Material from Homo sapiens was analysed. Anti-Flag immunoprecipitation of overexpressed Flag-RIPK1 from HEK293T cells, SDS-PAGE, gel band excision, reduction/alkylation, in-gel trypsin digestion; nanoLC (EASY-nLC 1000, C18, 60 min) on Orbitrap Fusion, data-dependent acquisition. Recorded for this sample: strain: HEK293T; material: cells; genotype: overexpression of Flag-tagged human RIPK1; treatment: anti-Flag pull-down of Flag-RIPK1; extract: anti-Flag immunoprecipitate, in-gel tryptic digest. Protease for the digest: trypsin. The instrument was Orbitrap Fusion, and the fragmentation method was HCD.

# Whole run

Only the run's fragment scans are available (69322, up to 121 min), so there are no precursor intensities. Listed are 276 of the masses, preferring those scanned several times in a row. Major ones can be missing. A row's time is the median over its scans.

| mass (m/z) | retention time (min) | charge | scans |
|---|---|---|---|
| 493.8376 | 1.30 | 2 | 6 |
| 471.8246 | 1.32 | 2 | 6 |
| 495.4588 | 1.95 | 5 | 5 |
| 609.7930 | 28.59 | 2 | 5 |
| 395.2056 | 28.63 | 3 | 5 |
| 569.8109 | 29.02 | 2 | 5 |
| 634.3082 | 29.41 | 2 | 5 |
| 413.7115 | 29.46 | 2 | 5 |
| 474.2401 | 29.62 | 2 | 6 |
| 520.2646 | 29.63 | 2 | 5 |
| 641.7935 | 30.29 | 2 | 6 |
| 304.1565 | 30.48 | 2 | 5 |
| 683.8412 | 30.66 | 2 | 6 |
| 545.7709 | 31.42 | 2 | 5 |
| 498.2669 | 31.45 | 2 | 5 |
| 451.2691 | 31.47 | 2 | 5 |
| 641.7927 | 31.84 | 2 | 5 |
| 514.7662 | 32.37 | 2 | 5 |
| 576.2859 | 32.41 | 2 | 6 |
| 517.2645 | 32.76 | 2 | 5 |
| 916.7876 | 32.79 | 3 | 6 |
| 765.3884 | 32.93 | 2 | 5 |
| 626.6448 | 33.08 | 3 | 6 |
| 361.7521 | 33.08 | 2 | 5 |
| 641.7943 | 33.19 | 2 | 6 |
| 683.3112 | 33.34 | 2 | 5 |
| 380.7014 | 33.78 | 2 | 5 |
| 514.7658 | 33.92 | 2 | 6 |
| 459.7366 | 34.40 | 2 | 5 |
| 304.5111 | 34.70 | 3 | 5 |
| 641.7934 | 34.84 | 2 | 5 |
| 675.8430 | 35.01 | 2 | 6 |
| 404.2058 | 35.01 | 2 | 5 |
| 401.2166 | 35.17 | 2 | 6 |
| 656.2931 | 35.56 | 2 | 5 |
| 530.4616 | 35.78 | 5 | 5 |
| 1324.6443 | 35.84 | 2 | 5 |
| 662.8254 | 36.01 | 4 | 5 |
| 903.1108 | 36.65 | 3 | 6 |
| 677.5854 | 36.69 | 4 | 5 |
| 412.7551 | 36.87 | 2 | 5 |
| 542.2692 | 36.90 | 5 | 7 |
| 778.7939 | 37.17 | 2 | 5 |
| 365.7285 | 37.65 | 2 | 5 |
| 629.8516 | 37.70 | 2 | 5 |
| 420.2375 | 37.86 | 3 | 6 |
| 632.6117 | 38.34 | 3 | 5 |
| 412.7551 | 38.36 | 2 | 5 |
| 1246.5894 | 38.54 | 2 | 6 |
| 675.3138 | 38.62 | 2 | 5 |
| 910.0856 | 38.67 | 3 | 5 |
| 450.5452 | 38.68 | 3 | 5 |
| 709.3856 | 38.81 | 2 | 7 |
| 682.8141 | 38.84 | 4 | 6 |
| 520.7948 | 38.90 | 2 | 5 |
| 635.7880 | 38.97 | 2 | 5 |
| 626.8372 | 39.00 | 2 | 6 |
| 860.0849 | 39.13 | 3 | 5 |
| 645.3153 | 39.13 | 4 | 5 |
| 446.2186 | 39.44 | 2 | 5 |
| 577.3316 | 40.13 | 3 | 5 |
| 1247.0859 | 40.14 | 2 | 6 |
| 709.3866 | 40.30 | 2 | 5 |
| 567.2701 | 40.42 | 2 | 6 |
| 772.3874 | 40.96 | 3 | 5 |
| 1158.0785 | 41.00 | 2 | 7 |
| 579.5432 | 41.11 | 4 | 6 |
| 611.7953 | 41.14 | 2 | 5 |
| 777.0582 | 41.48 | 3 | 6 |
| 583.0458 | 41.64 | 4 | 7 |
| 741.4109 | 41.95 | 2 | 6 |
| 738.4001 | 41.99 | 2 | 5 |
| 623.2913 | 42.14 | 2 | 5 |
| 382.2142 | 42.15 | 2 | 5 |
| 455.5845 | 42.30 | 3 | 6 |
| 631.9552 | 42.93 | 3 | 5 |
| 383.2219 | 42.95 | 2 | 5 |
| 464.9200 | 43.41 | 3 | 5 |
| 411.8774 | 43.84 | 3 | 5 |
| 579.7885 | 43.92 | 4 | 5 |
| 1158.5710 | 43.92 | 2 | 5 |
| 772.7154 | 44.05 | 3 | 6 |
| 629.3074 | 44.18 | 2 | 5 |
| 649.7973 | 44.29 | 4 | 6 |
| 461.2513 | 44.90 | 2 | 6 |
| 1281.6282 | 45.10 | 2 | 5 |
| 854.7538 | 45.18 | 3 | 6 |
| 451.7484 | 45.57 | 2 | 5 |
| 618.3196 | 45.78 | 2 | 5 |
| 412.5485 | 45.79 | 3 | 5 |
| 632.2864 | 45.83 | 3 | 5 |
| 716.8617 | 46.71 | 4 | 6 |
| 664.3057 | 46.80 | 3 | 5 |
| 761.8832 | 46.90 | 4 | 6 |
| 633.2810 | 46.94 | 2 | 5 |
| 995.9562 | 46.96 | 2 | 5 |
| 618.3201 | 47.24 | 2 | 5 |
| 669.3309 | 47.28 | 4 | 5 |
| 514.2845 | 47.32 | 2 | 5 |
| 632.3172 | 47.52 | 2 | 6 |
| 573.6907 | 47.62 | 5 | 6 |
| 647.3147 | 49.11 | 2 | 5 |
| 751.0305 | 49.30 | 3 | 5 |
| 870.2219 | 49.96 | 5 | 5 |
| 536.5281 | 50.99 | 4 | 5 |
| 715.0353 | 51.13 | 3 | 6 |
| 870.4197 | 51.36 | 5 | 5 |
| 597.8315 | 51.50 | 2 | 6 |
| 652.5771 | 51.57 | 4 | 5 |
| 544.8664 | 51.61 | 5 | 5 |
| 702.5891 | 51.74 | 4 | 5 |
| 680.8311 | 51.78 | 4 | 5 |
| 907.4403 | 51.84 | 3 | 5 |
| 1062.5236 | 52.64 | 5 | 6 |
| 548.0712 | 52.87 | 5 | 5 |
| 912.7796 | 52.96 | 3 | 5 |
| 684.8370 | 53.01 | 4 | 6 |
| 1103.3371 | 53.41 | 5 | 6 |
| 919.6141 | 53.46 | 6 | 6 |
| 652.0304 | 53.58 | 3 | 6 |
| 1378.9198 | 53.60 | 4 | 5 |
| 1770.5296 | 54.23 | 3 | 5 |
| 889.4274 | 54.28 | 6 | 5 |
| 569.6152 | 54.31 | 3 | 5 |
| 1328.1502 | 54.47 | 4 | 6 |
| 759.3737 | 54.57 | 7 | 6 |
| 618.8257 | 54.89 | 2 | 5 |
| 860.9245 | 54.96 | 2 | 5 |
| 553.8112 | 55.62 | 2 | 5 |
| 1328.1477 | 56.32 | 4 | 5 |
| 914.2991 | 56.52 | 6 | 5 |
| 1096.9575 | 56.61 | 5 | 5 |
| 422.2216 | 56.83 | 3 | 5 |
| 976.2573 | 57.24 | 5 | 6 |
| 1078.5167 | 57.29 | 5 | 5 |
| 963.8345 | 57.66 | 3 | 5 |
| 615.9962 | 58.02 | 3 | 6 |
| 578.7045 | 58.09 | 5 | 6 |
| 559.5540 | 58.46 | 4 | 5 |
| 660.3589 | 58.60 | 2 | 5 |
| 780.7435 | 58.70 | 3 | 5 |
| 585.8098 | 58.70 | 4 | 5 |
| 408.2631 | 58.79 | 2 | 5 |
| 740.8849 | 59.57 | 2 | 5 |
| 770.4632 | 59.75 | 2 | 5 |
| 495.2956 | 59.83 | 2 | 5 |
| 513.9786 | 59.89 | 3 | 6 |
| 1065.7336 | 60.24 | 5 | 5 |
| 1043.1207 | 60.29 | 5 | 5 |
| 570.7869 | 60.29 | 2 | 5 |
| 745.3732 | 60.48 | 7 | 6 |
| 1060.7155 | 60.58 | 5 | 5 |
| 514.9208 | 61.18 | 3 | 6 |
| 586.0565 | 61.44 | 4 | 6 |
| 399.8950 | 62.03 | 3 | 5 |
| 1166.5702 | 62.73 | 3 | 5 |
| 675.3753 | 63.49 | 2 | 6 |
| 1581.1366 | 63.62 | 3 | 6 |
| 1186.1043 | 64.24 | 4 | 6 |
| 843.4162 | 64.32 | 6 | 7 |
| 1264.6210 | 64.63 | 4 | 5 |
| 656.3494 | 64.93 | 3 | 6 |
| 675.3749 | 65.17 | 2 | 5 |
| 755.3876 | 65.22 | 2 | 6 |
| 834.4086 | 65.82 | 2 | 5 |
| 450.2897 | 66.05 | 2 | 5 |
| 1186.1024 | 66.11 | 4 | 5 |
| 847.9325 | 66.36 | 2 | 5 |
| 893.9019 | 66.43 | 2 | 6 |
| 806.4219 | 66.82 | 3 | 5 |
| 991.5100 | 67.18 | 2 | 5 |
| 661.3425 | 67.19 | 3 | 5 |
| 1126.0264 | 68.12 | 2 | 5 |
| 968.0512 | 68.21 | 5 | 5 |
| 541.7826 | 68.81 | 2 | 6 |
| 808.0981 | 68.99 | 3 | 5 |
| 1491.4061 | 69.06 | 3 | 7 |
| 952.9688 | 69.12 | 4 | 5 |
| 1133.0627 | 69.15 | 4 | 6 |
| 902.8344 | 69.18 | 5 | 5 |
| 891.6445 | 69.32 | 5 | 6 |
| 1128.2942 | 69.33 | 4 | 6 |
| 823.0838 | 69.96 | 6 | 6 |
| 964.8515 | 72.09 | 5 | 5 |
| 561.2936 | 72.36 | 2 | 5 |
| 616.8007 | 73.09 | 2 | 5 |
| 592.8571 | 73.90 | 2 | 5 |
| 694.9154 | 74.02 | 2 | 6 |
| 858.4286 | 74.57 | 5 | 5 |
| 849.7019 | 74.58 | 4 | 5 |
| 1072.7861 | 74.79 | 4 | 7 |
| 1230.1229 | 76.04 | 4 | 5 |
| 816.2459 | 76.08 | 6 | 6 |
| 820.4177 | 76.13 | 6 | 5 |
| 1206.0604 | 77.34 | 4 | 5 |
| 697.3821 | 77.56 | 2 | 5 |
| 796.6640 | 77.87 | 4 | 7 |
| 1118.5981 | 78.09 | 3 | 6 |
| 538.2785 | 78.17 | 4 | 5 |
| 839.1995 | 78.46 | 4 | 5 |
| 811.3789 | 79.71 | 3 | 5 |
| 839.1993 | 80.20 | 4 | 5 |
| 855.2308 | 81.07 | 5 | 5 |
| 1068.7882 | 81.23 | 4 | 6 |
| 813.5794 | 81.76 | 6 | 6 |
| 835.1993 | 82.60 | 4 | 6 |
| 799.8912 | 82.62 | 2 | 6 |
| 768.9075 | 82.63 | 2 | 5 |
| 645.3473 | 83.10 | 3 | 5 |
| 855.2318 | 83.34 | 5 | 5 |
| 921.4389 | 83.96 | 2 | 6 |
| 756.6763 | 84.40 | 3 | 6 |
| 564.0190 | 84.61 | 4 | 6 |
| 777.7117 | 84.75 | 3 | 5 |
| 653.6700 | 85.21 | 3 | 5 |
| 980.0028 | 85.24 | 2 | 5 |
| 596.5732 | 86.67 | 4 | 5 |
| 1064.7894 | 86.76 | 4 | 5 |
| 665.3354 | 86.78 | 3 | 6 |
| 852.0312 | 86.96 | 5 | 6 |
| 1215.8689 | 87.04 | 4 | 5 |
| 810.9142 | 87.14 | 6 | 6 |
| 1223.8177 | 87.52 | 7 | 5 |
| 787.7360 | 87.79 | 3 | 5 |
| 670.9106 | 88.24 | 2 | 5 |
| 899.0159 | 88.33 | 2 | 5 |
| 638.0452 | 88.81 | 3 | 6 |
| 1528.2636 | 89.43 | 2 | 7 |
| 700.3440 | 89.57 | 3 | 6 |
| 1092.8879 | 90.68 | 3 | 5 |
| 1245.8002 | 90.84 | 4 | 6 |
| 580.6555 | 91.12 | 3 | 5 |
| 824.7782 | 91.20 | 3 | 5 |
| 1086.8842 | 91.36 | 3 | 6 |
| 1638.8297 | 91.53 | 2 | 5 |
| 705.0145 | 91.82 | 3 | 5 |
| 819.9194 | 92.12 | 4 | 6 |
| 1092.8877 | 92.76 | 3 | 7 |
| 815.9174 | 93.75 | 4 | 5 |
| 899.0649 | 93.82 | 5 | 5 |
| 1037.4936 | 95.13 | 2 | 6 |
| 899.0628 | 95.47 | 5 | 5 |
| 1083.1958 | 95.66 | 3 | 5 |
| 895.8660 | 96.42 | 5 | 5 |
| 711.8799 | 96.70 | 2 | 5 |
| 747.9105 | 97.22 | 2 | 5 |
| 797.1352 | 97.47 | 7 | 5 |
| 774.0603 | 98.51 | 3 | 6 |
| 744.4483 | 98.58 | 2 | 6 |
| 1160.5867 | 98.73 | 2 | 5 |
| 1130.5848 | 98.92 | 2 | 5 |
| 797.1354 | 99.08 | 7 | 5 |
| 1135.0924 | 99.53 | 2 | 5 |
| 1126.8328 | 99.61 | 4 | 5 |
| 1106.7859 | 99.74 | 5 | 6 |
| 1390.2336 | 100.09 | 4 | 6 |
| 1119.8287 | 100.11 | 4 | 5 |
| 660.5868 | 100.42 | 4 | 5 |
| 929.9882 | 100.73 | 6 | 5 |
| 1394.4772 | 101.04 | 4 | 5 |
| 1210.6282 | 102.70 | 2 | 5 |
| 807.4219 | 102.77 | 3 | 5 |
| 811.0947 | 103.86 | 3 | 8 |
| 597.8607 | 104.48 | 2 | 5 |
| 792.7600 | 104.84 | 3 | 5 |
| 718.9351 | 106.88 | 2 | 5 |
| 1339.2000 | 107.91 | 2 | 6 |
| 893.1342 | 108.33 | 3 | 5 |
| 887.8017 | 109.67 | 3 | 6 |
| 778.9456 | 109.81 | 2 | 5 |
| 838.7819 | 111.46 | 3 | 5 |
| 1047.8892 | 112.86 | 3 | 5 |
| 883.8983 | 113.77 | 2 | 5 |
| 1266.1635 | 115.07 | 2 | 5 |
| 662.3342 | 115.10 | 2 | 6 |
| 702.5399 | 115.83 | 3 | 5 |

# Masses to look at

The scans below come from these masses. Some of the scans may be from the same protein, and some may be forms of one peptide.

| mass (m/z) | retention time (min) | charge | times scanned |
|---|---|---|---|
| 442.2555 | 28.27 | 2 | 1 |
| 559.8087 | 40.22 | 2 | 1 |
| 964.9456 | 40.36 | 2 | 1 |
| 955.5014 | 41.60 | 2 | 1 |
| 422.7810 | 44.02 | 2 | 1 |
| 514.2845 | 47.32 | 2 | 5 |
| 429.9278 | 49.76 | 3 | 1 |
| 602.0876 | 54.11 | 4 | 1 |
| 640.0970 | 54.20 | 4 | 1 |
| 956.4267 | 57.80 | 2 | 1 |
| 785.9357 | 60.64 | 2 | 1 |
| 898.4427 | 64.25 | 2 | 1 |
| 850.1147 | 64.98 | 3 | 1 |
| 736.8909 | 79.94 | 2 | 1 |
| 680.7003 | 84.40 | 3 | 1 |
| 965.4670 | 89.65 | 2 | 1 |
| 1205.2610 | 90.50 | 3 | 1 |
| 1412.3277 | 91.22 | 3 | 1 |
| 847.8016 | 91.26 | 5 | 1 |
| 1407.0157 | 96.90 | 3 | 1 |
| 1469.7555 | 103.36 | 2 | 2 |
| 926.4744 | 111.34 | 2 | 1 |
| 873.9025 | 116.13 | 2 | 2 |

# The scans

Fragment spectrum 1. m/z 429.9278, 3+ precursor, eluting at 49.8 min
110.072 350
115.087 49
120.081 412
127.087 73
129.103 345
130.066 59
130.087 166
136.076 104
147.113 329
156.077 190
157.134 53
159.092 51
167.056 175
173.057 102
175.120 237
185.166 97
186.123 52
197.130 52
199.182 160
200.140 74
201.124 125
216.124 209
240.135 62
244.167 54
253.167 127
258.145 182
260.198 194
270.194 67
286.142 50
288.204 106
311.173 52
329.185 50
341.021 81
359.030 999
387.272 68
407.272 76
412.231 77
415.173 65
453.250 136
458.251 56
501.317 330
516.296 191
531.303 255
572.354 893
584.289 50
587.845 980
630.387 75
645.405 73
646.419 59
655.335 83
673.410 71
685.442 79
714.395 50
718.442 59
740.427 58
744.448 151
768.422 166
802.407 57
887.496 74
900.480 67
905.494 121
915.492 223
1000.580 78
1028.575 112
Annotated peaks: {"F immonium": 120.081, "y1-H2O": 129.103, "y1-NH3": 130.087, "y1": 147.113, "a2": 199.182, "y2": 260.198, "y3": 407.272, "y8++": 453.250, "y9++": 531.303, "y10++": 587.845, "a7": 740.427, "b7": 768.422, "y8": 905.494, "a9": 1000.580, "b9": 1028.575}
Sequence: ILRPGGC[+71.0371]LFLK - 70%
Source protein: Anamorsin (CIAPIN1, Q6FI81), if the peptide is right

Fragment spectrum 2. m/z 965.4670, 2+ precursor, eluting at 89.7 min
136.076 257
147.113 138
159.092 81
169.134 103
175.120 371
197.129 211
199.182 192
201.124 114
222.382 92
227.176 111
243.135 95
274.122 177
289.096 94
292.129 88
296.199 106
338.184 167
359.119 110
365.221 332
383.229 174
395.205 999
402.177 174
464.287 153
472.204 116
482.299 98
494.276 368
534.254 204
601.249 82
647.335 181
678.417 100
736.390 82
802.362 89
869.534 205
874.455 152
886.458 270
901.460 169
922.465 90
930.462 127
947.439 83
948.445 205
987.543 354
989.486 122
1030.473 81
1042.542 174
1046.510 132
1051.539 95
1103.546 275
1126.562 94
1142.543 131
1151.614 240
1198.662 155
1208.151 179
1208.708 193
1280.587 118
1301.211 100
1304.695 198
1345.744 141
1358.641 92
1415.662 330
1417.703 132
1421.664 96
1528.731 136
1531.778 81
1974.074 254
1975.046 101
Annotated peaks: {"y1": 147.113, "y2-NH3": 201.124, "b2": 274.122, "y3": 365.221, "b3": 402.177, "y4": 464.287, "y9": 1142.543, "y11": 1358.641, "y12": 1415.662, "y13": 1528.731}
Sequence: LC[+57.0215]QLGSEFC[+57.0215]ELEVFAK - 99%
Source protein: Amyloid protein-binding protein 2 (APPBP2, Q92624)

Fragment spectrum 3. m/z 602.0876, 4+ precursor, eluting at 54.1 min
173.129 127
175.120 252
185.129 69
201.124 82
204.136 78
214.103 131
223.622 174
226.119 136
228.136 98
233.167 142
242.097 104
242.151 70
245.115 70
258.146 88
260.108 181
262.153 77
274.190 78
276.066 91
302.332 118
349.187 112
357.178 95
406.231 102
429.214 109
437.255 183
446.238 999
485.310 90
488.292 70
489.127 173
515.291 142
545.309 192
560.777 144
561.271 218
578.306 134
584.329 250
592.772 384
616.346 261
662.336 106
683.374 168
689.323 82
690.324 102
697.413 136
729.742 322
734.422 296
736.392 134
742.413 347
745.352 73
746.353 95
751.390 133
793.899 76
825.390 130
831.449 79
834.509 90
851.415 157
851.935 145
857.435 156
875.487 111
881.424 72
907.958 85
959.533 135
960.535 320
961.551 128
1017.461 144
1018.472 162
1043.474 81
Annotated peaks: none made
Sequence: no reliable match

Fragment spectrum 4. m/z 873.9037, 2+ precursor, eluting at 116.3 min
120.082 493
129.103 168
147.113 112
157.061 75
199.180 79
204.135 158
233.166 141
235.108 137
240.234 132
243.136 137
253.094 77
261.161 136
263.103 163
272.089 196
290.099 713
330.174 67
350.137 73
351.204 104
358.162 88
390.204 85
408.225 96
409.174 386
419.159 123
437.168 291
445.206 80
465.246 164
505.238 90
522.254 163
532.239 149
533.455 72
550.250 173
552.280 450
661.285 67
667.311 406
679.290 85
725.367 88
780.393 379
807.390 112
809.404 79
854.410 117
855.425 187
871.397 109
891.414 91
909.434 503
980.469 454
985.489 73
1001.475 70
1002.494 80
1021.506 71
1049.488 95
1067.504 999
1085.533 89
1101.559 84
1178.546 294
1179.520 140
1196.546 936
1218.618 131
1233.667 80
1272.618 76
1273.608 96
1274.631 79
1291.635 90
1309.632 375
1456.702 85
Annotated peaks: none made
Sequence: unassigned
Part of the spectrum fits: SSDFLESAELDSGGFGK, 2+, precursor 873.40. Ions: y1 147.113, y2 204.135, b3 290.099, y3 351.204, y4 408.225, b4 437.168, y5 465.246, b5 550.250, y6 552.280, b6 679.290, y8 780.393, y9 909.434, y10 980.469, y11 1067.504, y12 1196.546, y13 1309.632, y14 1456.702

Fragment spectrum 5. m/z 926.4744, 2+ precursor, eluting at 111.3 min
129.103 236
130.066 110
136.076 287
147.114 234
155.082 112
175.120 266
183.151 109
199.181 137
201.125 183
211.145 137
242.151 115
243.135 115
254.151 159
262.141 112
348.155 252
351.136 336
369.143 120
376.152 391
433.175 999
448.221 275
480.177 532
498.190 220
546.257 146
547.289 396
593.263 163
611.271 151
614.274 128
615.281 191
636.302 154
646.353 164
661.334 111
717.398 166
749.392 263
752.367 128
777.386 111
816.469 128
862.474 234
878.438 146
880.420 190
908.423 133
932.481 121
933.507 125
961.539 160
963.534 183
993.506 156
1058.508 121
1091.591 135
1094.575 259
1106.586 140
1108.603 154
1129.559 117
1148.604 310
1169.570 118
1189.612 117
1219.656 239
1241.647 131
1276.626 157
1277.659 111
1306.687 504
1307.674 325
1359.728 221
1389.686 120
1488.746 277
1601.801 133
Annotated peaks: {"y1-H2O": 129.103, "y1": 147.114, "y2": 262.141, "a3": 348.155, "b3": 376.152, "b4": 433.175, "y3": 448.221, "b5": 546.257, "y4": 547.289, "b6-H2O": 615.281, "y5": 646.353, "y6": 717.398, "y7": 816.469, "y8": 963.534, "y9": 1091.591, "y10": 1148.604, "y11": 1219.656, "y12": 1306.687}
Sequence: [+42.0106]-ADFGISAGQFVAVVWDK - 99%
Source protein: Anamorsin (CIAPIN1, Q6FI81)

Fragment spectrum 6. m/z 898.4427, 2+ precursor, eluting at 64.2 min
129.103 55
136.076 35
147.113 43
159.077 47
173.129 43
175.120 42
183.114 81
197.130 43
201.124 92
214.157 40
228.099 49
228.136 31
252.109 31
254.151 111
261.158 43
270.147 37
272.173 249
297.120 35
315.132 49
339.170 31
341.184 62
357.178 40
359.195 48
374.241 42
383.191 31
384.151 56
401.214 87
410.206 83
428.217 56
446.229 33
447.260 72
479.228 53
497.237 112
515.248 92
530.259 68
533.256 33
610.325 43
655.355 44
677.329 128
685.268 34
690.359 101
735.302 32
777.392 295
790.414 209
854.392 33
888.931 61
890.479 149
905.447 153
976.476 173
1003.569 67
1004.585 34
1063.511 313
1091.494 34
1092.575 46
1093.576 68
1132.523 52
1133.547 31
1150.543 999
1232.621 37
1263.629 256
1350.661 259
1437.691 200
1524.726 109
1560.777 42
Annotated peaks: {"int SA": 159.077, "a2": 173.129, "y1": 175.120, "b2-H2O": 183.114, "b2": 201.124, "b3-H2O": 254.151, "y2": 272.173, "b4-H2O": 341.184, "b4": 359.195, "y3": 401.214, "b5-H2O": 428.217, "b5": 446.229, "b6-H2O": 515.248, "y4": 530.259, "b6": 533.256, "y5": 677.329, "y6": 790.414, "y7": 905.447, "y8": 976.476, "y9": 1063.511, "y10-H2O": 1132.523, "y10": 1150.543, "y11": 1263.629, "y12": 1350.661, "y13": 1437.691, "b15": 1524.726}
Sequence: LSASSSISSADLFEEPR - 99%
Source protein: ADP-ribosylation factor GTPase-activating protein 3 (ARFGAP3, Q9NP61)

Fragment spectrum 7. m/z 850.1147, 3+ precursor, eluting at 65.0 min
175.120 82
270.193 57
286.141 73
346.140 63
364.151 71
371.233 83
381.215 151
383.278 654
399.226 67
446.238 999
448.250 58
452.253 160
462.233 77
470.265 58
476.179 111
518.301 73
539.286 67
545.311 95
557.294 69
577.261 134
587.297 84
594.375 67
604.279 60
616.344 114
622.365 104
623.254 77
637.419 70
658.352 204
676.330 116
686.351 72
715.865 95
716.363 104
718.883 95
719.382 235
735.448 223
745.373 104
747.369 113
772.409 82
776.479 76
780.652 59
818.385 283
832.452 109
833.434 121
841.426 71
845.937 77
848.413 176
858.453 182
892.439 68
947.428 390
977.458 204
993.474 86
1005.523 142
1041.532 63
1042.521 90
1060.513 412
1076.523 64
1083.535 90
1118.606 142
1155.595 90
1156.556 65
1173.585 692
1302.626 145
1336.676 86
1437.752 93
Annotated peaks: {"int AVD": 286.141, "int LKE": 371.233, "b3": 383.278, "y4": 462.233, "int FLKE": 518.301, "y5": 577.261, "y11++": 587.297, "b6": 594.375, "int PGGC[+47.9847]LF": 623.254, "y6": 676.330, "y13++": 715.865, "y13++ isotope": 716.363, "b7": 745.373, "y7": 747.369, "y14++": 772.409, "b8-NH3": 841.426, "y15++": 845.937, "y8": 848.413, "b8": 858.453, "y9": 977.458, "b9": 1005.523, "y10": 1076.523, "y20++": 1083.535, "b10": 1118.606, "y11-NH3": 1156.556, "y11": 1173.585, "y12": 1302.626}
Sequence: ILRPGGC[+47.9847]LFLKEPVETAVDNNSK - 90%
Source protein: Anamorsin (CIAPIN1, Q6FI81)

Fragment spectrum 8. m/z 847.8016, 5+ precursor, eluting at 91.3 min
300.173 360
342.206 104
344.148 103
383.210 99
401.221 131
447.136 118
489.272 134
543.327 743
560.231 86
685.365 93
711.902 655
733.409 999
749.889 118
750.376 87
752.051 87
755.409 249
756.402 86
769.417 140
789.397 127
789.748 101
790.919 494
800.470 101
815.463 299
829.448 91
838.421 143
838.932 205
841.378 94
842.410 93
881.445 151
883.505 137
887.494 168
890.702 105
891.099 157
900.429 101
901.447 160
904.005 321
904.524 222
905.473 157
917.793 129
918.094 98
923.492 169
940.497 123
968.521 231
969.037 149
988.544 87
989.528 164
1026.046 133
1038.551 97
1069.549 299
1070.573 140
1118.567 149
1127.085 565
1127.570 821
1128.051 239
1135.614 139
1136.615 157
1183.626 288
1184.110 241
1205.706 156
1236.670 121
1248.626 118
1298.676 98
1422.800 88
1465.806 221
Annotated peaks: {"b2": 300.173, "int DLI": 342.206, "b3-H2O": 383.210, "b3": 401.221, "int EDDS": 447.136, "y13+++": 489.272, "y5": 543.327, "y13++": 733.409, "y7": 755.409, "y14++": 790.919, "y8": 883.505, "b8": 901.447, "y16++": 904.005, "y17++": 968.521, "y18++": 1026.046, "y19++": 1069.549, "y20-NH3++": 1118.567, "y20++": 1127.085, "y21++": 1183.626, "y13": 1465.806}
Sequence: LWTLSANDM[+15.9949]EDDSM[+15.9949]DLIDSDELLDPEDLKKPDPASLR - 90%
Source protein: Anamorsin (CIAPIN1, Q6FI81)

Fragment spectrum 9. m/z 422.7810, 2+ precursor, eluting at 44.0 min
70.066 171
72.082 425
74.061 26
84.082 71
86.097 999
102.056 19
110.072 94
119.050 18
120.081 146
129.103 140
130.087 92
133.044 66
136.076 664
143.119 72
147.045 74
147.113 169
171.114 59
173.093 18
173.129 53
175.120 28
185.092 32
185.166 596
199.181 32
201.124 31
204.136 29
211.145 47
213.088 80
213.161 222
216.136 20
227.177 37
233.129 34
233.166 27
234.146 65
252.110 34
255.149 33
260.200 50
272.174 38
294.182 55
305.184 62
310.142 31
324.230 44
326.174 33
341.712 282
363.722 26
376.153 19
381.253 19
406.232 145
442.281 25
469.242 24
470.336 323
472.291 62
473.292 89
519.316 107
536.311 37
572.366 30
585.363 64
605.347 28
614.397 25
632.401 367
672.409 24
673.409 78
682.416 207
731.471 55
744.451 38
Annotated peaks: {"V immonium": 72.082, "T immonium": 74.061, "K-NH3 immonium": 84.082, "L/I immonium": 86.097, "y1-H2O": 129.103, "y1-NH3": 130.087, "y1": 147.113, "int TA": 173.093, "a2": 185.166, "int LL-CO": 199.181, "b2": 213.161, "y2-H2O": 216.136, "int LL": 227.177, "y2": 234.146, "y3": 305.184, "y4": 406.232, "y5": 519.316, "y6": 632.401, "y7": 731.471}
Sequence: LVLLTASK - 99%
Source protein: FLYWCH family member 2 (FLYWCH2, Q96CP2)
Another precursor seems to contribute: YPDPLIK, 2+, precursor 423.24. Ions: y2 260.200, b3 376.153, y4 470.336, y5 585.363, y6 682.416

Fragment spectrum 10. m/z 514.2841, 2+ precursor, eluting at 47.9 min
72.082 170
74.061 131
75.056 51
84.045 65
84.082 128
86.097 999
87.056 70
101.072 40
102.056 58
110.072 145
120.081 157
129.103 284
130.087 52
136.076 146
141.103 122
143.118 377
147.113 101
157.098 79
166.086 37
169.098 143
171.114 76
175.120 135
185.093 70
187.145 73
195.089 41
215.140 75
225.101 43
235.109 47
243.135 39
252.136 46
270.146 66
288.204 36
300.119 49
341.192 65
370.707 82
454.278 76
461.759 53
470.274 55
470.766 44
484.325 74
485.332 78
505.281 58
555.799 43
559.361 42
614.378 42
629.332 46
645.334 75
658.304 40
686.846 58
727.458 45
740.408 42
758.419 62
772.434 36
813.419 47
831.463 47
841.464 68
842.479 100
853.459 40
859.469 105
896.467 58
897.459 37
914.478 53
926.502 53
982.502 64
Annotated peaks: none made
Sequence: unassigned

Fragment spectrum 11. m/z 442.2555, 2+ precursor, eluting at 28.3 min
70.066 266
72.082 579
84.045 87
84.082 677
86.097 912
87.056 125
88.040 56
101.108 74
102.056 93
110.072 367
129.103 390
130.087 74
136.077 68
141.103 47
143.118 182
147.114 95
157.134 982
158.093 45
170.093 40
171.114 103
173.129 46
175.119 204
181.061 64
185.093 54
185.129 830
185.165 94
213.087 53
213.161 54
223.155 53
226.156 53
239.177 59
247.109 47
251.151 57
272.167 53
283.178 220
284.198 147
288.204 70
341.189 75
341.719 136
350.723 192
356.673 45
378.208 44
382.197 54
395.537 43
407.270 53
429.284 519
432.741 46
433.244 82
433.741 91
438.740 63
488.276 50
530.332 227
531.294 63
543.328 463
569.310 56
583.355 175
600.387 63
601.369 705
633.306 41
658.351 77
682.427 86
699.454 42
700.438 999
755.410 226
Annotated peaks: {"P immonium": 70.066, "K-NH3 immonium": 84.082, "L/I immonium": 86.097, "D immonium": 88.040, "a1": 101.108, "y1-NH3": 158.093, "y1": 175.119, "b2": 226.156, "y5++": 272.167, "y2": 288.204, "y7++": 378.208, "p-NH3++": 433.741, "y5": 543.328, "y6": 658.351, "y7": 755.410}
Sequence: KPDPASLR - 99%
Source protein: Anamorsin (CIAPIN1, Q6FI81)
Another precursor seems to contribute: ALVATPGKK, 2+, precursor 442.78. Ions: y1 147.114, b2 185.129, b3 284.198, y4 429.284, y5 530.332, y6 601.369, y7 700.438

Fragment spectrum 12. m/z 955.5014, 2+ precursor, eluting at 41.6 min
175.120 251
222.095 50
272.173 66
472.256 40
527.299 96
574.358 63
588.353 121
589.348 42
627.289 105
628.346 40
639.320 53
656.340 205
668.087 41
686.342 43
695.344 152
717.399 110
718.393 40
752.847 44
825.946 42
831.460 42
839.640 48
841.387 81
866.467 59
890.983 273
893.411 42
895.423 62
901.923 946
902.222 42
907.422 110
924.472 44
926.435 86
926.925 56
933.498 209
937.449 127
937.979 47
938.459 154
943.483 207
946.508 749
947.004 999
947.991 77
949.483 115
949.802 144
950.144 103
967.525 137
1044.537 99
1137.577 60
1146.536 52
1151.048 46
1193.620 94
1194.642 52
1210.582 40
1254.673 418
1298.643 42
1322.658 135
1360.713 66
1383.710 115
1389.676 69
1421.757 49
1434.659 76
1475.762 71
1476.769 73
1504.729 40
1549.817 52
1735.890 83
Annotated peaks: {"y1": 175.120, "y4-NH3": 472.256, "b4": 527.299, "y5": 588.353, "a5": 628.346, "b5-NH3": 639.320, "b5": 656.340, "y6": 717.399, "b7": 866.467, "y15++": 890.983, "y8": 943.483, "p-H2O++": 946.508, "p-NH3++": 947.004, "b8": 967.525, "y9": 1044.537, "b10": 1193.620, "y11": 1254.673, "b11": 1322.658, "y12": 1383.710, "b15": 1735.890}
Sequence: ELQREPLTPEEVQSVR - 90%
Source protein: Anamorsin (CIAPIN1, Q6FI81)

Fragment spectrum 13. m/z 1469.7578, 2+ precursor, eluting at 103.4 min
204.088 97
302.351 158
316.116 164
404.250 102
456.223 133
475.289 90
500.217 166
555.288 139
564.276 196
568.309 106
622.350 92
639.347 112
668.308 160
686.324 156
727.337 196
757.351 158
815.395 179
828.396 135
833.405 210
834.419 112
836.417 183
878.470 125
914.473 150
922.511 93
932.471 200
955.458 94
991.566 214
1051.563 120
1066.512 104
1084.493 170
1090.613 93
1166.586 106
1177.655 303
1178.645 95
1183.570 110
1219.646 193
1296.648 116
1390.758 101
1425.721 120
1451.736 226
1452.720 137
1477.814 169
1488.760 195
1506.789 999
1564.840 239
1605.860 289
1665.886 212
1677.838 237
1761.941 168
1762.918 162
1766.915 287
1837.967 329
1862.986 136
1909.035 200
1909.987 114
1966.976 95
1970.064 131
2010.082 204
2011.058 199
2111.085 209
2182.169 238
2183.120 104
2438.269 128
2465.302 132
Annotated peaks: {"y4": 404.250, "y5": 475.289, "b5-H2O": 500.217, "y6": 622.350, "b7-H2O": 668.308, "b7": 686.324, "b8": 757.351, "b9": 828.396, "y8": 878.470, "y9": 991.566, "y10": 1090.613, "y11": 1177.655, "y13": 1390.758, "y14": 1477.814, "y15": 1564.840, "y16": 1665.886, "y17": 1766.915, "y18": 1837.967, "y19": 1909.035, "y20": 2010.082, "y21": 2111.085, "y22": 2182.169}
Sequence: [+42.0106]-M[+15.9949]LGTGPAAATTAATTSSNVSVLQQFASGLK - 99%
Source protein: Serine/threonine-protein kinase mTOR (MTOR, P42345)

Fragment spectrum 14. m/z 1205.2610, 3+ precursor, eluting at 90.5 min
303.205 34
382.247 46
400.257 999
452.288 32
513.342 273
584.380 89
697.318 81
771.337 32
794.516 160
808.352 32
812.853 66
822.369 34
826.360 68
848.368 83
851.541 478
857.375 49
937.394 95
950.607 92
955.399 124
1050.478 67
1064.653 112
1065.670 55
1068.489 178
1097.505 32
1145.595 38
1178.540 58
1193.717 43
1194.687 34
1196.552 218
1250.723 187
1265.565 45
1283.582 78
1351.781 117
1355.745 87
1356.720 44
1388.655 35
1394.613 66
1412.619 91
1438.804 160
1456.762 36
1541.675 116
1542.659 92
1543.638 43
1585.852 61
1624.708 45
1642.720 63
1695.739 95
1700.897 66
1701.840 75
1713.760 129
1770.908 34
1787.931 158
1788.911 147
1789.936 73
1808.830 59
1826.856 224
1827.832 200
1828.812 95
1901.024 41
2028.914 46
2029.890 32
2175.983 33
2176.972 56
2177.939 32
Annotated peaks: {"y3": 303.205, "y4-H2O": 382.247, "y4": 400.257, "y5": 513.342, "y6": 584.380, "b6": 697.318, "b13++": 771.337, "y8": 794.516, "b7-H2O": 808.352, "b14-H2O++": 812.853, "b7": 826.360, "b15-H2O++": 848.368, "y9": 851.541, "b15++": 857.375, "b8-H2O": 937.394, "y10": 950.607, "b8": 955.399, "b9-H2O": 1050.478, "y11": 1064.653, "b9": 1068.489, "b10-H2O": 1178.540, "y12": 1193.717, "b10": 1196.552, "y13": 1250.723, "b11-H2O": 1265.565, "b11": 1283.582, "y14": 1351.781, "b12-H2O": 1394.613, "b12": 1412.619, "y15": 1438.804, "b13": 1541.675, "y16": 1585.852, "b14-H2O": 1624.708, "b14": 1642.720, "b15-H2O": 1695.739, "y17": 1700.897, "b15": 1713.760, "y18-NH3": 1770.908, "y18": 1787.931, "b16-H2O": 1808.830, "b16": 1826.856, "y19": 1901.024, "b18": 2028.914, "b19": 2175.983, "b19 isotope": 2176.972}
Sequence: EETSHIEELQSEETAISDFSTGENVGPLALPVGK - 99%
Source protein: Protein zwilch homolog (ZWILCH, Q9H900)

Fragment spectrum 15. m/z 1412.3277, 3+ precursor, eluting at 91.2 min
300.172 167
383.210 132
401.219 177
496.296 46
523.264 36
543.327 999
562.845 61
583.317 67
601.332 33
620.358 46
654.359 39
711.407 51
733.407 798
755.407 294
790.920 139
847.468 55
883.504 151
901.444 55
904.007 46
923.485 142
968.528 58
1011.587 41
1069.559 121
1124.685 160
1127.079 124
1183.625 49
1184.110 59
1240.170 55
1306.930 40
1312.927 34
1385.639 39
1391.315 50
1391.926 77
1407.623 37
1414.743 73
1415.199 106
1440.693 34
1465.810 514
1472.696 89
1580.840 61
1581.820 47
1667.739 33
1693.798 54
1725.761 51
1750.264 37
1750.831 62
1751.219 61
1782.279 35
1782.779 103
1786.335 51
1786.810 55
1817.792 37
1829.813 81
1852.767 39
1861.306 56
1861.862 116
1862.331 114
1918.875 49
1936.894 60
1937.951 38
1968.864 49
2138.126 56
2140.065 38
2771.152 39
The same neutral mass as scan 8, at another charge and at about the same time. The peaks in common include that scan's y13, y13++, y14++, y16++, y17++, y19++, y20++ and y21++.
Annotated peaks: {"b2": 300.172, "b3-H2O": 383.210, "b3": 401.219, "b4-H2O": 496.296, "y5": 543.327, "y10++": 562.845, "b5": 601.332, "y11++": 620.358, "b6-H2O": 654.359, "int PEDLKK": 711.407, "y13++": 733.407, "y7": 755.407, "y14++": 790.920, "y15++": 847.468, "y8": 883.504, "b8": 901.444, "y16++": 904.007, "y17++": 968.528, "y9": 1011.587, "y19++": 1069.559, "y10": 1124.685, "y20++": 1127.079, "y21++": 1183.625, "y22++": 1240.170, "y13": 1465.810, "y14": 1580.840, "y19": 2138.126}
Sequence: LWTLSANDM[+15.9949]EDDSM[+15.9949]DLIDSDELLDPEDLKKPDPASLR - 99%
Source protein: Anamorsin (CIAPIN1, Q6FI81)

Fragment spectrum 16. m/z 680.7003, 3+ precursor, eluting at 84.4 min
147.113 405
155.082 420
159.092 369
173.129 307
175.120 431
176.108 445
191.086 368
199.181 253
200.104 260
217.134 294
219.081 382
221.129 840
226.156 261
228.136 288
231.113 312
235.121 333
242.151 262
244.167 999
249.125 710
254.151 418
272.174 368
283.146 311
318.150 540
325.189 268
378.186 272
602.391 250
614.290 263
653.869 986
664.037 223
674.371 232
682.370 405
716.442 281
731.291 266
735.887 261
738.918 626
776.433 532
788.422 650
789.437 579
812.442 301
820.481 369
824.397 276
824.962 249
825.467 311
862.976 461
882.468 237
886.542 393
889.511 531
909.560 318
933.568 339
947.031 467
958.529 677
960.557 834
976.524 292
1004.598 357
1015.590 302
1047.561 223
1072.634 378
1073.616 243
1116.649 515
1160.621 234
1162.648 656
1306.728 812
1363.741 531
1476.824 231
Annotated peaks: {"y1": 147.113, "W immonium": 159.092, "y2-H2O": 226.156, "y2": 244.167, "b5": 614.290, "y6": 674.371, "y7": 788.422, "b7-NH3": 824.397, "y9": 958.529}
Sequence: LGEWQLNLQGINESTIPK - 90%
Source protein: Serine/threonine-protein kinase mTOR (MTOR, P42345)

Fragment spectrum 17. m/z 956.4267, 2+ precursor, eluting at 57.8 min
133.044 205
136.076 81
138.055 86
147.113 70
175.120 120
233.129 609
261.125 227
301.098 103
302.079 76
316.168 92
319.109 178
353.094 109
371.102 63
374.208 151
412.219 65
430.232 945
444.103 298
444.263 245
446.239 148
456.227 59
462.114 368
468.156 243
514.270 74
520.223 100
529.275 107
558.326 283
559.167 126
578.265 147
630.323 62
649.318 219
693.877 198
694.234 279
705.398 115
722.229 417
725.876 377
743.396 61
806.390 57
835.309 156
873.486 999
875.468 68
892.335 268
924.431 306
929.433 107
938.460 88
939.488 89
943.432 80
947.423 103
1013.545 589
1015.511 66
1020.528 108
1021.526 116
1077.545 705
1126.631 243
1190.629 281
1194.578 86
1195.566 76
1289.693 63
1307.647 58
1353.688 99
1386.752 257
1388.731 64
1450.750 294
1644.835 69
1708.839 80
Annotated peaks: {"C(cam) immonium": 133.044, "Y immonium": 136.076, "y1": 147.113, "int PY-CO": 233.129, "int PY": 261.125, "int ASC[+57.0215]-H2O": 301.098, "b3": 302.079, "int PAF": 316.168, "int ASC[+57.0215]": 319.109, "int PYL": 374.208, "y4-H2O": 412.219, "y4": 430.232, "b4-H2O": 444.103, "int PAFK": 444.263, "b4": 462.114, "y5": 558.326, "b5": 559.167, "int PYLGM[+15.9949]": 578.265, "y13-CH4SO++": 693.877, "a6": 694.234, "y6": 705.398, "b6": 722.229, "y13++": 725.876, "b7": 835.309, "y8": 873.486, "b8": 892.335, "p-CH4SO++": 924.431, "p-H2O++": 947.423, "y10-CH4SO": 1013.545, "y9": 1020.528, "y9 isotope": 1021.526, "y10": 1077.545, "y11-CH4SO": 1126.631, "y11": 1190.629, "y12-CH4SO": 1289.693, "y12": 1353.688, "y13-CH4SO": 1386.752, "y13": 1450.750}
Sequence: C[+39.9949]ASC[+57.0215]PYLGM[+15.9949]PAFKPGEK - 70%
Source protein: Anamorsin (CIAPIN1, Q6FI81), if the peptide is right

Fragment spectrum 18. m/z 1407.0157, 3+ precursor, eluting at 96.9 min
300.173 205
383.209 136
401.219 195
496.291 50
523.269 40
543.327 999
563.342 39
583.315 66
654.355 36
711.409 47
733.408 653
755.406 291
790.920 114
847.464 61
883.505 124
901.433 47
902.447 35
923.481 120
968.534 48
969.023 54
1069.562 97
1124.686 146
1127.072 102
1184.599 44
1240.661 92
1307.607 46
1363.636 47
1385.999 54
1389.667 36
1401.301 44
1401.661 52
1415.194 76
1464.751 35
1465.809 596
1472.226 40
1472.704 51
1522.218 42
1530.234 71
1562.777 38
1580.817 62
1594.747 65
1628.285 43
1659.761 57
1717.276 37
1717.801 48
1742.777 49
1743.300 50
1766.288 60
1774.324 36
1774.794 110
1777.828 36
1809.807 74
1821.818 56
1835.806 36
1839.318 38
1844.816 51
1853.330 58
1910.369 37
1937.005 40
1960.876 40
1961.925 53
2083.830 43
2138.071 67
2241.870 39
Compared with scan 15, this peptide measures about 15.94 Da lighter. Shared peaks include that scan's y13, y13++, y14, y14++, y15++, y17++, y19++ and y20++.
Annotated peaks: {"b2": 300.173, "b3-H2O": 383.209, "b3": 401.219, "b4-H2O": 496.291, "y5": 543.327, "b5-H2O": 583.315, "b6-H2O": 654.355, "int PEDLKK": 711.409, "y13++": 733.408, "y7": 755.406, "y14++": 790.920, "y15++": 847.464, "y8": 883.505, "b8": 901.433, "y17++": 968.534, "y19++": 1069.562, "y10": 1124.686, "y20++": 1127.072, "p-NH3+++": 1401.301, "y13": 1465.809, "y26++": 1472.226, "y14": 1580.817, "y29++": 1659.761, "y30++": 1717.276, "y31++": 1774.324, "y32-CH4SO++": 1777.828, "y32++": 1809.807, "y33-NH3++": 1844.816, "y33++": 1853.330, "y19": 2138.071}
Sequence: LWTLSANDMEDDSM[+15.9949]DLIDSDELLDPEDLKKPDPASLR - 85%; LWTLSANDM[+15.9949]EDDSMDLIDSDELLDPEDLKKPDPASLR - 5%
Source protein: Anamorsin (CIAPIN1, Q6FI81)

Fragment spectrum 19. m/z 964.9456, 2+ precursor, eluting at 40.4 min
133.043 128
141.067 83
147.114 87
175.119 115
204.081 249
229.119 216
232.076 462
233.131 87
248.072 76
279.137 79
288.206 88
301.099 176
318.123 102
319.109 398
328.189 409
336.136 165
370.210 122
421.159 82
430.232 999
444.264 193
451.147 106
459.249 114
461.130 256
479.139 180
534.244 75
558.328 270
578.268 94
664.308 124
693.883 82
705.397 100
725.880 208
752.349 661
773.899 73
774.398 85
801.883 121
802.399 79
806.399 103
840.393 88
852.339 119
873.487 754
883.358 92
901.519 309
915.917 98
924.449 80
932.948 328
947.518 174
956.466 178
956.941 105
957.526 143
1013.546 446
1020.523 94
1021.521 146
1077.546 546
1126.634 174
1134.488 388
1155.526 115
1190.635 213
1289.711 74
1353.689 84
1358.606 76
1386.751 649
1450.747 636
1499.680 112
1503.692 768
Annotated peaks: {"a1": 133.043, "y1": 147.114, "a2": 204.081, "b2": 232.076, "int SC[+57.0215]": 248.072, "b3-H2O": 301.099, "b3": 319.109, "int C[+57.0215]PY": 421.159, "y4": 430.232, "int PAFK": 444.264, "a4": 451.147, "b4-H2O": 461.130, "b4": 479.139, "int C[+57.0215]PYL": 534.244, "y5": 558.328, "int PYLGM[+15.9949]": 578.268, "y13-CH4SO++": 693.883, "y6": 705.397, "y13++": 725.880, "b7": 852.339, "y8": 873.487, "p-CH4SO++": 932.948, "y10-CH4SO": 1013.546, "y9": 1020.523, "y10": 1077.546, "y11-CH4SO": 1126.634, "y11": 1190.635, "y12": 1353.689, "y13-CH4SO": 1386.751, "y13": 1450.747}
Sequence: C[+57.0215]ASC[+57.0215]PYLGM[+15.9949]PAFKPGEK - 99%
Source protein: Anamorsin (CIAPIN1, Q6FI81)

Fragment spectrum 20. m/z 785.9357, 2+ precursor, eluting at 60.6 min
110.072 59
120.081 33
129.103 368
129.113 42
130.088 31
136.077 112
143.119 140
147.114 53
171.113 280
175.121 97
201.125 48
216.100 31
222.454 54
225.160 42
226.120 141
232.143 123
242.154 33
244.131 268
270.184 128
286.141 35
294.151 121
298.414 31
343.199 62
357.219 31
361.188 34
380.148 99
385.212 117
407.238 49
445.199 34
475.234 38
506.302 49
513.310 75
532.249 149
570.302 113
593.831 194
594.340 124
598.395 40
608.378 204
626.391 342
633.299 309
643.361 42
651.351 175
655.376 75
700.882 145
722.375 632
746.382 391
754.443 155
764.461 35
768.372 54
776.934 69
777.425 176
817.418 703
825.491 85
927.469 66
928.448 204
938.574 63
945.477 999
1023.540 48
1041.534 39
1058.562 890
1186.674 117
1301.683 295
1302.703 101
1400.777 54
Annotated peaks: {"R immonium": 129.113, "a2": 143.119, "b2": 171.113, "y1": 175.121, "y2": 232.143, "int LQ": 242.154, "int DK": 244.131, "b3": 270.184, "int VDK": 343.199, "a4": 357.219, "y3": 361.188, "b4": 385.212, "y4": 475.234, "b5": 513.310, "y5": 532.249, "y11++": 593.831, "a6": 598.395, "b6-H2O": 608.378, "b6": 626.391, "y6": 633.299, "y12++": 651.351, "y13++": 700.882, "y7": 746.382, "b7": 754.443, "p-H2O++": 776.934, "p-NH3++": 777.425, "y8": 817.418, "b8": 825.491, "y9-H2O": 927.469, "y9-NH3": 928.448, "b9": 938.574, "y9": 945.477, "y10-NH3": 1041.534, "y10": 1058.562, "y11": 1186.674, "y12": 1301.683, "y13": 1400.777}
Sequence: GLVDKLQALTGNEGR - 99%
Source protein: Anamorsin (CIAPIN1, Q6FI81)

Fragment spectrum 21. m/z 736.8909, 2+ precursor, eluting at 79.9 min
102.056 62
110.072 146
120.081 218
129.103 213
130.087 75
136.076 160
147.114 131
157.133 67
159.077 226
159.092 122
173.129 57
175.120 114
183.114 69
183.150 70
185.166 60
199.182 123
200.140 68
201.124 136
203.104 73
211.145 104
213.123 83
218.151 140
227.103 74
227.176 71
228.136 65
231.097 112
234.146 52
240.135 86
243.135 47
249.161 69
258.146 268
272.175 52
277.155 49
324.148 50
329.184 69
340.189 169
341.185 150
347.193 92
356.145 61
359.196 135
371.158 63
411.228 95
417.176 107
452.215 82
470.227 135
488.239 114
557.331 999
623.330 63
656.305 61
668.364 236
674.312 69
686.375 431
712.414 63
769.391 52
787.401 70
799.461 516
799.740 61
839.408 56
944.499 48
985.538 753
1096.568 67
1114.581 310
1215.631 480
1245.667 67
Annotated peaks: {"E immonium": 102.056, "y1-H2O": 129.103, "y1-NH3": 130.087, "y1": 147.114, "b2": 159.077, "W immonium": 159.092, "int PL-CO": 183.150, "y2-H2O": 200.140, "y2-NH3": 201.124, "int TE-CO": 203.104, "int PL": 211.145, "y2": 218.151, "int EP": 227.103, "int TE": 231.097, "b3-H2O": 240.135, "int LE": 243.135, "b3": 258.146, "y3-H2O": 329.184, "int LEP": 340.189, "b4-H2O": 341.185, "y3": 347.193, "b4": 359.196, "int PLEA": 411.228, "int TEW": 417.176, "b5-H2O": 470.227, "b5": 488.239, "y5": 557.331, "b6-H2O": 656.305, "y6-H2O": 668.364, "b6": 674.312, "y6": 686.375, "b7-H2O": 769.391, "b7": 787.401, "y7": 799.461, "y8": 985.538, "y9-H2O": 1096.568, "y9": 1114.581, "y10": 1215.631}
Sequence: TGVTEWLEPLEAK - 99%
Source protein: Protein zwilch homolog (ZWILCH, Q9H900)

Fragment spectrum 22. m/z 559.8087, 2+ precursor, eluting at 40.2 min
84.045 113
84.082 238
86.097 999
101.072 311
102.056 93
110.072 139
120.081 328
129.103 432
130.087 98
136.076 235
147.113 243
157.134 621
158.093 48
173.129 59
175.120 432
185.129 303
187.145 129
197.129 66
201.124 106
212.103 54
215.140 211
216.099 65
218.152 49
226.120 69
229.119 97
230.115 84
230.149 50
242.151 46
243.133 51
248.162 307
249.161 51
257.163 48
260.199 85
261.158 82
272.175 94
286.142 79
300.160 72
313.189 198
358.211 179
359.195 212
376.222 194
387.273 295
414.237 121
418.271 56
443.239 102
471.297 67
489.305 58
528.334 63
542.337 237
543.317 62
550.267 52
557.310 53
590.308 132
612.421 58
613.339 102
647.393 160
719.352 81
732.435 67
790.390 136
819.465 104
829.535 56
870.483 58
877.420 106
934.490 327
Annotated peaks: {"K-NH3 immonium": 84.082, "L/I immonium": 86.097, "y1-H2O": 129.103, "y1-NH3": 130.087, "y1": 147.113, "a2": 157.134, "b2": 185.129, "y2-NH3": 201.124, "y2": 218.152, "b3": 300.160, "y7-NH3++": 358.211, "y4": 418.271, "y7": 732.435, "y8": 819.465, "y9": 934.490}
Sequence: ALDSSNLSLAK - 99%
Source protein: RIB43A-like with coiled-coils protein 2 (RIBC2, Q9H4K1)
Another precursor seems to contribute: ELSAEFGPGGR, 2+, precursor 560.28. Ions: y1 175.120, y5 443.239, y6 590.308, y7 719.352, y8 790.390, y9 877.420

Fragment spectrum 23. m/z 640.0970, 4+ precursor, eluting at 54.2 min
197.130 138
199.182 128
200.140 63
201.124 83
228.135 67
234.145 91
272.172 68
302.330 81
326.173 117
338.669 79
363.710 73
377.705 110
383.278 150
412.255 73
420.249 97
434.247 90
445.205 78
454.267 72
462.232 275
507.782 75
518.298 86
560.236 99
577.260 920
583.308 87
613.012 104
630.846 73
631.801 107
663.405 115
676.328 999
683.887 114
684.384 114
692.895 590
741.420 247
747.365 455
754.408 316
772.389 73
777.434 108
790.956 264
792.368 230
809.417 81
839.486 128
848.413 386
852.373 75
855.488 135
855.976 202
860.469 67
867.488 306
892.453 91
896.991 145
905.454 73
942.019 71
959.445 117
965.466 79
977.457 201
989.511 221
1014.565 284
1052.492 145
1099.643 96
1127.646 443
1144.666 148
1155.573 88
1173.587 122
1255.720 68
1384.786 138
Against scan 7, the neutral mass is about 9.04 Da heavier. Recurring here: scan 7's b3, y4, y5, y6, y7, y8, y9 and y11. Shifted by that mass: that scan's b7 to 754.408, b8 to 867.488, b9 to 1014.565, b10 to 1127.646.
Annotated peaks: {"int PV": 197.130, "a2": 199.182, "y2": 234.145, "int EPV": 326.173, "y6++": 338.669, "b7++": 377.705, "b3": 383.278, "b8++": 434.247, "y4-NH3": 445.205, "int KEPV": 454.267, "y4": 462.232, "b9++": 507.782, "int FLKE": 518.298, "y5-NH3": 560.236, "y5": 577.260, "y6": 676.328, "b12-H2O++": 683.887, "b12-NH3++": 684.384, "b12++": 692.895, "b13++": 741.420, "y7": 747.365, "b7": 754.408, "b14++": 790.956, "y8": 848.413, "b15++": 855.488, "b8": 867.488, "b16-H2O++": 896.991, "y9-H2O": 959.445, "y9": 977.457, "b9": 1014.565, "a10": 1099.643, "b10": 1127.646, "y11-H2O": 1155.573, "y11": 1173.587, "b12": 1384.786}
Sequence: ILRPGGC[+57.0215]LFLKEPVETAVDNNSK - 99%
Source protein: Anamorsin (CIAPIN1, Q6FI81)

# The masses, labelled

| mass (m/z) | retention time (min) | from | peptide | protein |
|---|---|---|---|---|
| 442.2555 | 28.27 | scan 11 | KPDPASLR | CIAPIN1 |
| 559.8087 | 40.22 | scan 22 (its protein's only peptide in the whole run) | ALDSSNLSLAK | RIBC2 (rests on one peptide) |
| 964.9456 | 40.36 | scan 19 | C[+57.0215]ASC[+57.0215]PYLGM[+15.9949]PAFKPGEK | CIAPIN1 |
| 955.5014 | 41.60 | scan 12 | ELQREPLTPEEVQSVR | CIAPIN1 |
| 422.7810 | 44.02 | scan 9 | LVLLTASK | FLYWCH2 |
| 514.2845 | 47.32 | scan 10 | unknown | - |
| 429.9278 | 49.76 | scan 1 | ILRPGGC[+71.0371]LFLK (uncertain) | CIAPIN1, if the peptide is right |
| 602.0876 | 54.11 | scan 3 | unknown | - |
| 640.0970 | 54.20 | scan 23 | ILRPGGC[+57.0215]LFLKEPVETAVDNNSK | CIAPIN1 |
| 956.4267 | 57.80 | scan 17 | C[+39.9949]ASC[+57.0215]PYLGM[+15.9949]PAFKPGEK (uncertain) | CIAPIN1, if the peptide is right |
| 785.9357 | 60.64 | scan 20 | GLVDKLQALTGNEGR | CIAPIN1 |
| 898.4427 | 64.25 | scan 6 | LSASSSISSADLFEEPR | ARFGAP3 |
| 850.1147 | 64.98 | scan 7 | ILRPGGC[+47.9847]LFLKEPVETAVDNNSK | CIAPIN1 |
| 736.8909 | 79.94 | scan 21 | TGVTEWLEPLEAK | ZWILCH |
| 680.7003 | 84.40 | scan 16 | LGEWQLNLQGINESTIPK | MTOR |
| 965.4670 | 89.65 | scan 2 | LC[+57.0215]QLGSEFC[+57.0215]ELEVFAK | APPBP2 |
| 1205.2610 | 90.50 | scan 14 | EETSHIEELQSEETAISDFSTGENVGPLALPVGK | ZWILCH |
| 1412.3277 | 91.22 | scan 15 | LWTLSANDM[+15.9949]EDDSM[+15.9949]DLIDSDELLDPEDLKKPDPASLR | CIAPIN1 |
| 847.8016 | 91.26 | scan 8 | LWTLSANDM[+15.9949]EDDSM[+15.9949]DLIDSDELLDPEDLKKPDPASLR | CIAPIN1 |
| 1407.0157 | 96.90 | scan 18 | LWTLSANDMEDDSM[+15.9949]DLIDSDELLDPEDLKKPDPASLR (site uncertain) | CIAPIN1 |
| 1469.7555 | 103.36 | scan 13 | [+42.0106]-M[+15.9949]LGTGPAAATTAATTSSNVSVLQQFASGLK | MTOR |
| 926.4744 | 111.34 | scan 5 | [+42.0106]-ADFGISAGQFVAVVWDK | CIAPIN1 |
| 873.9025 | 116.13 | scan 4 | unknown | - |

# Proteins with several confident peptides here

- Scans 5, 7, 8, 11, 12, 15, 18, 19, 20 and 23: 7 peptides of Anamorsin (CIAPIN1, Q6FI81). These scans cover residues 2-18, 27-41, 86-108, 129-144, 197-233 and 285-301 of its 312 residues. Scans 1 and 17 may belong here too.
- Scans 13 and 16: 2 peptides of Serine/threonine-protein kinase mTOR (MTOR, P42345). These scans cover residues 1-30 and 1754-1771 of its 2549 residues.
- Scans 14 and 21: 2 peptides of Protein zwilch homolog (ZWILCH, Q9H900). These scans cover residues 72-105 and 281-293 of its 591 residues.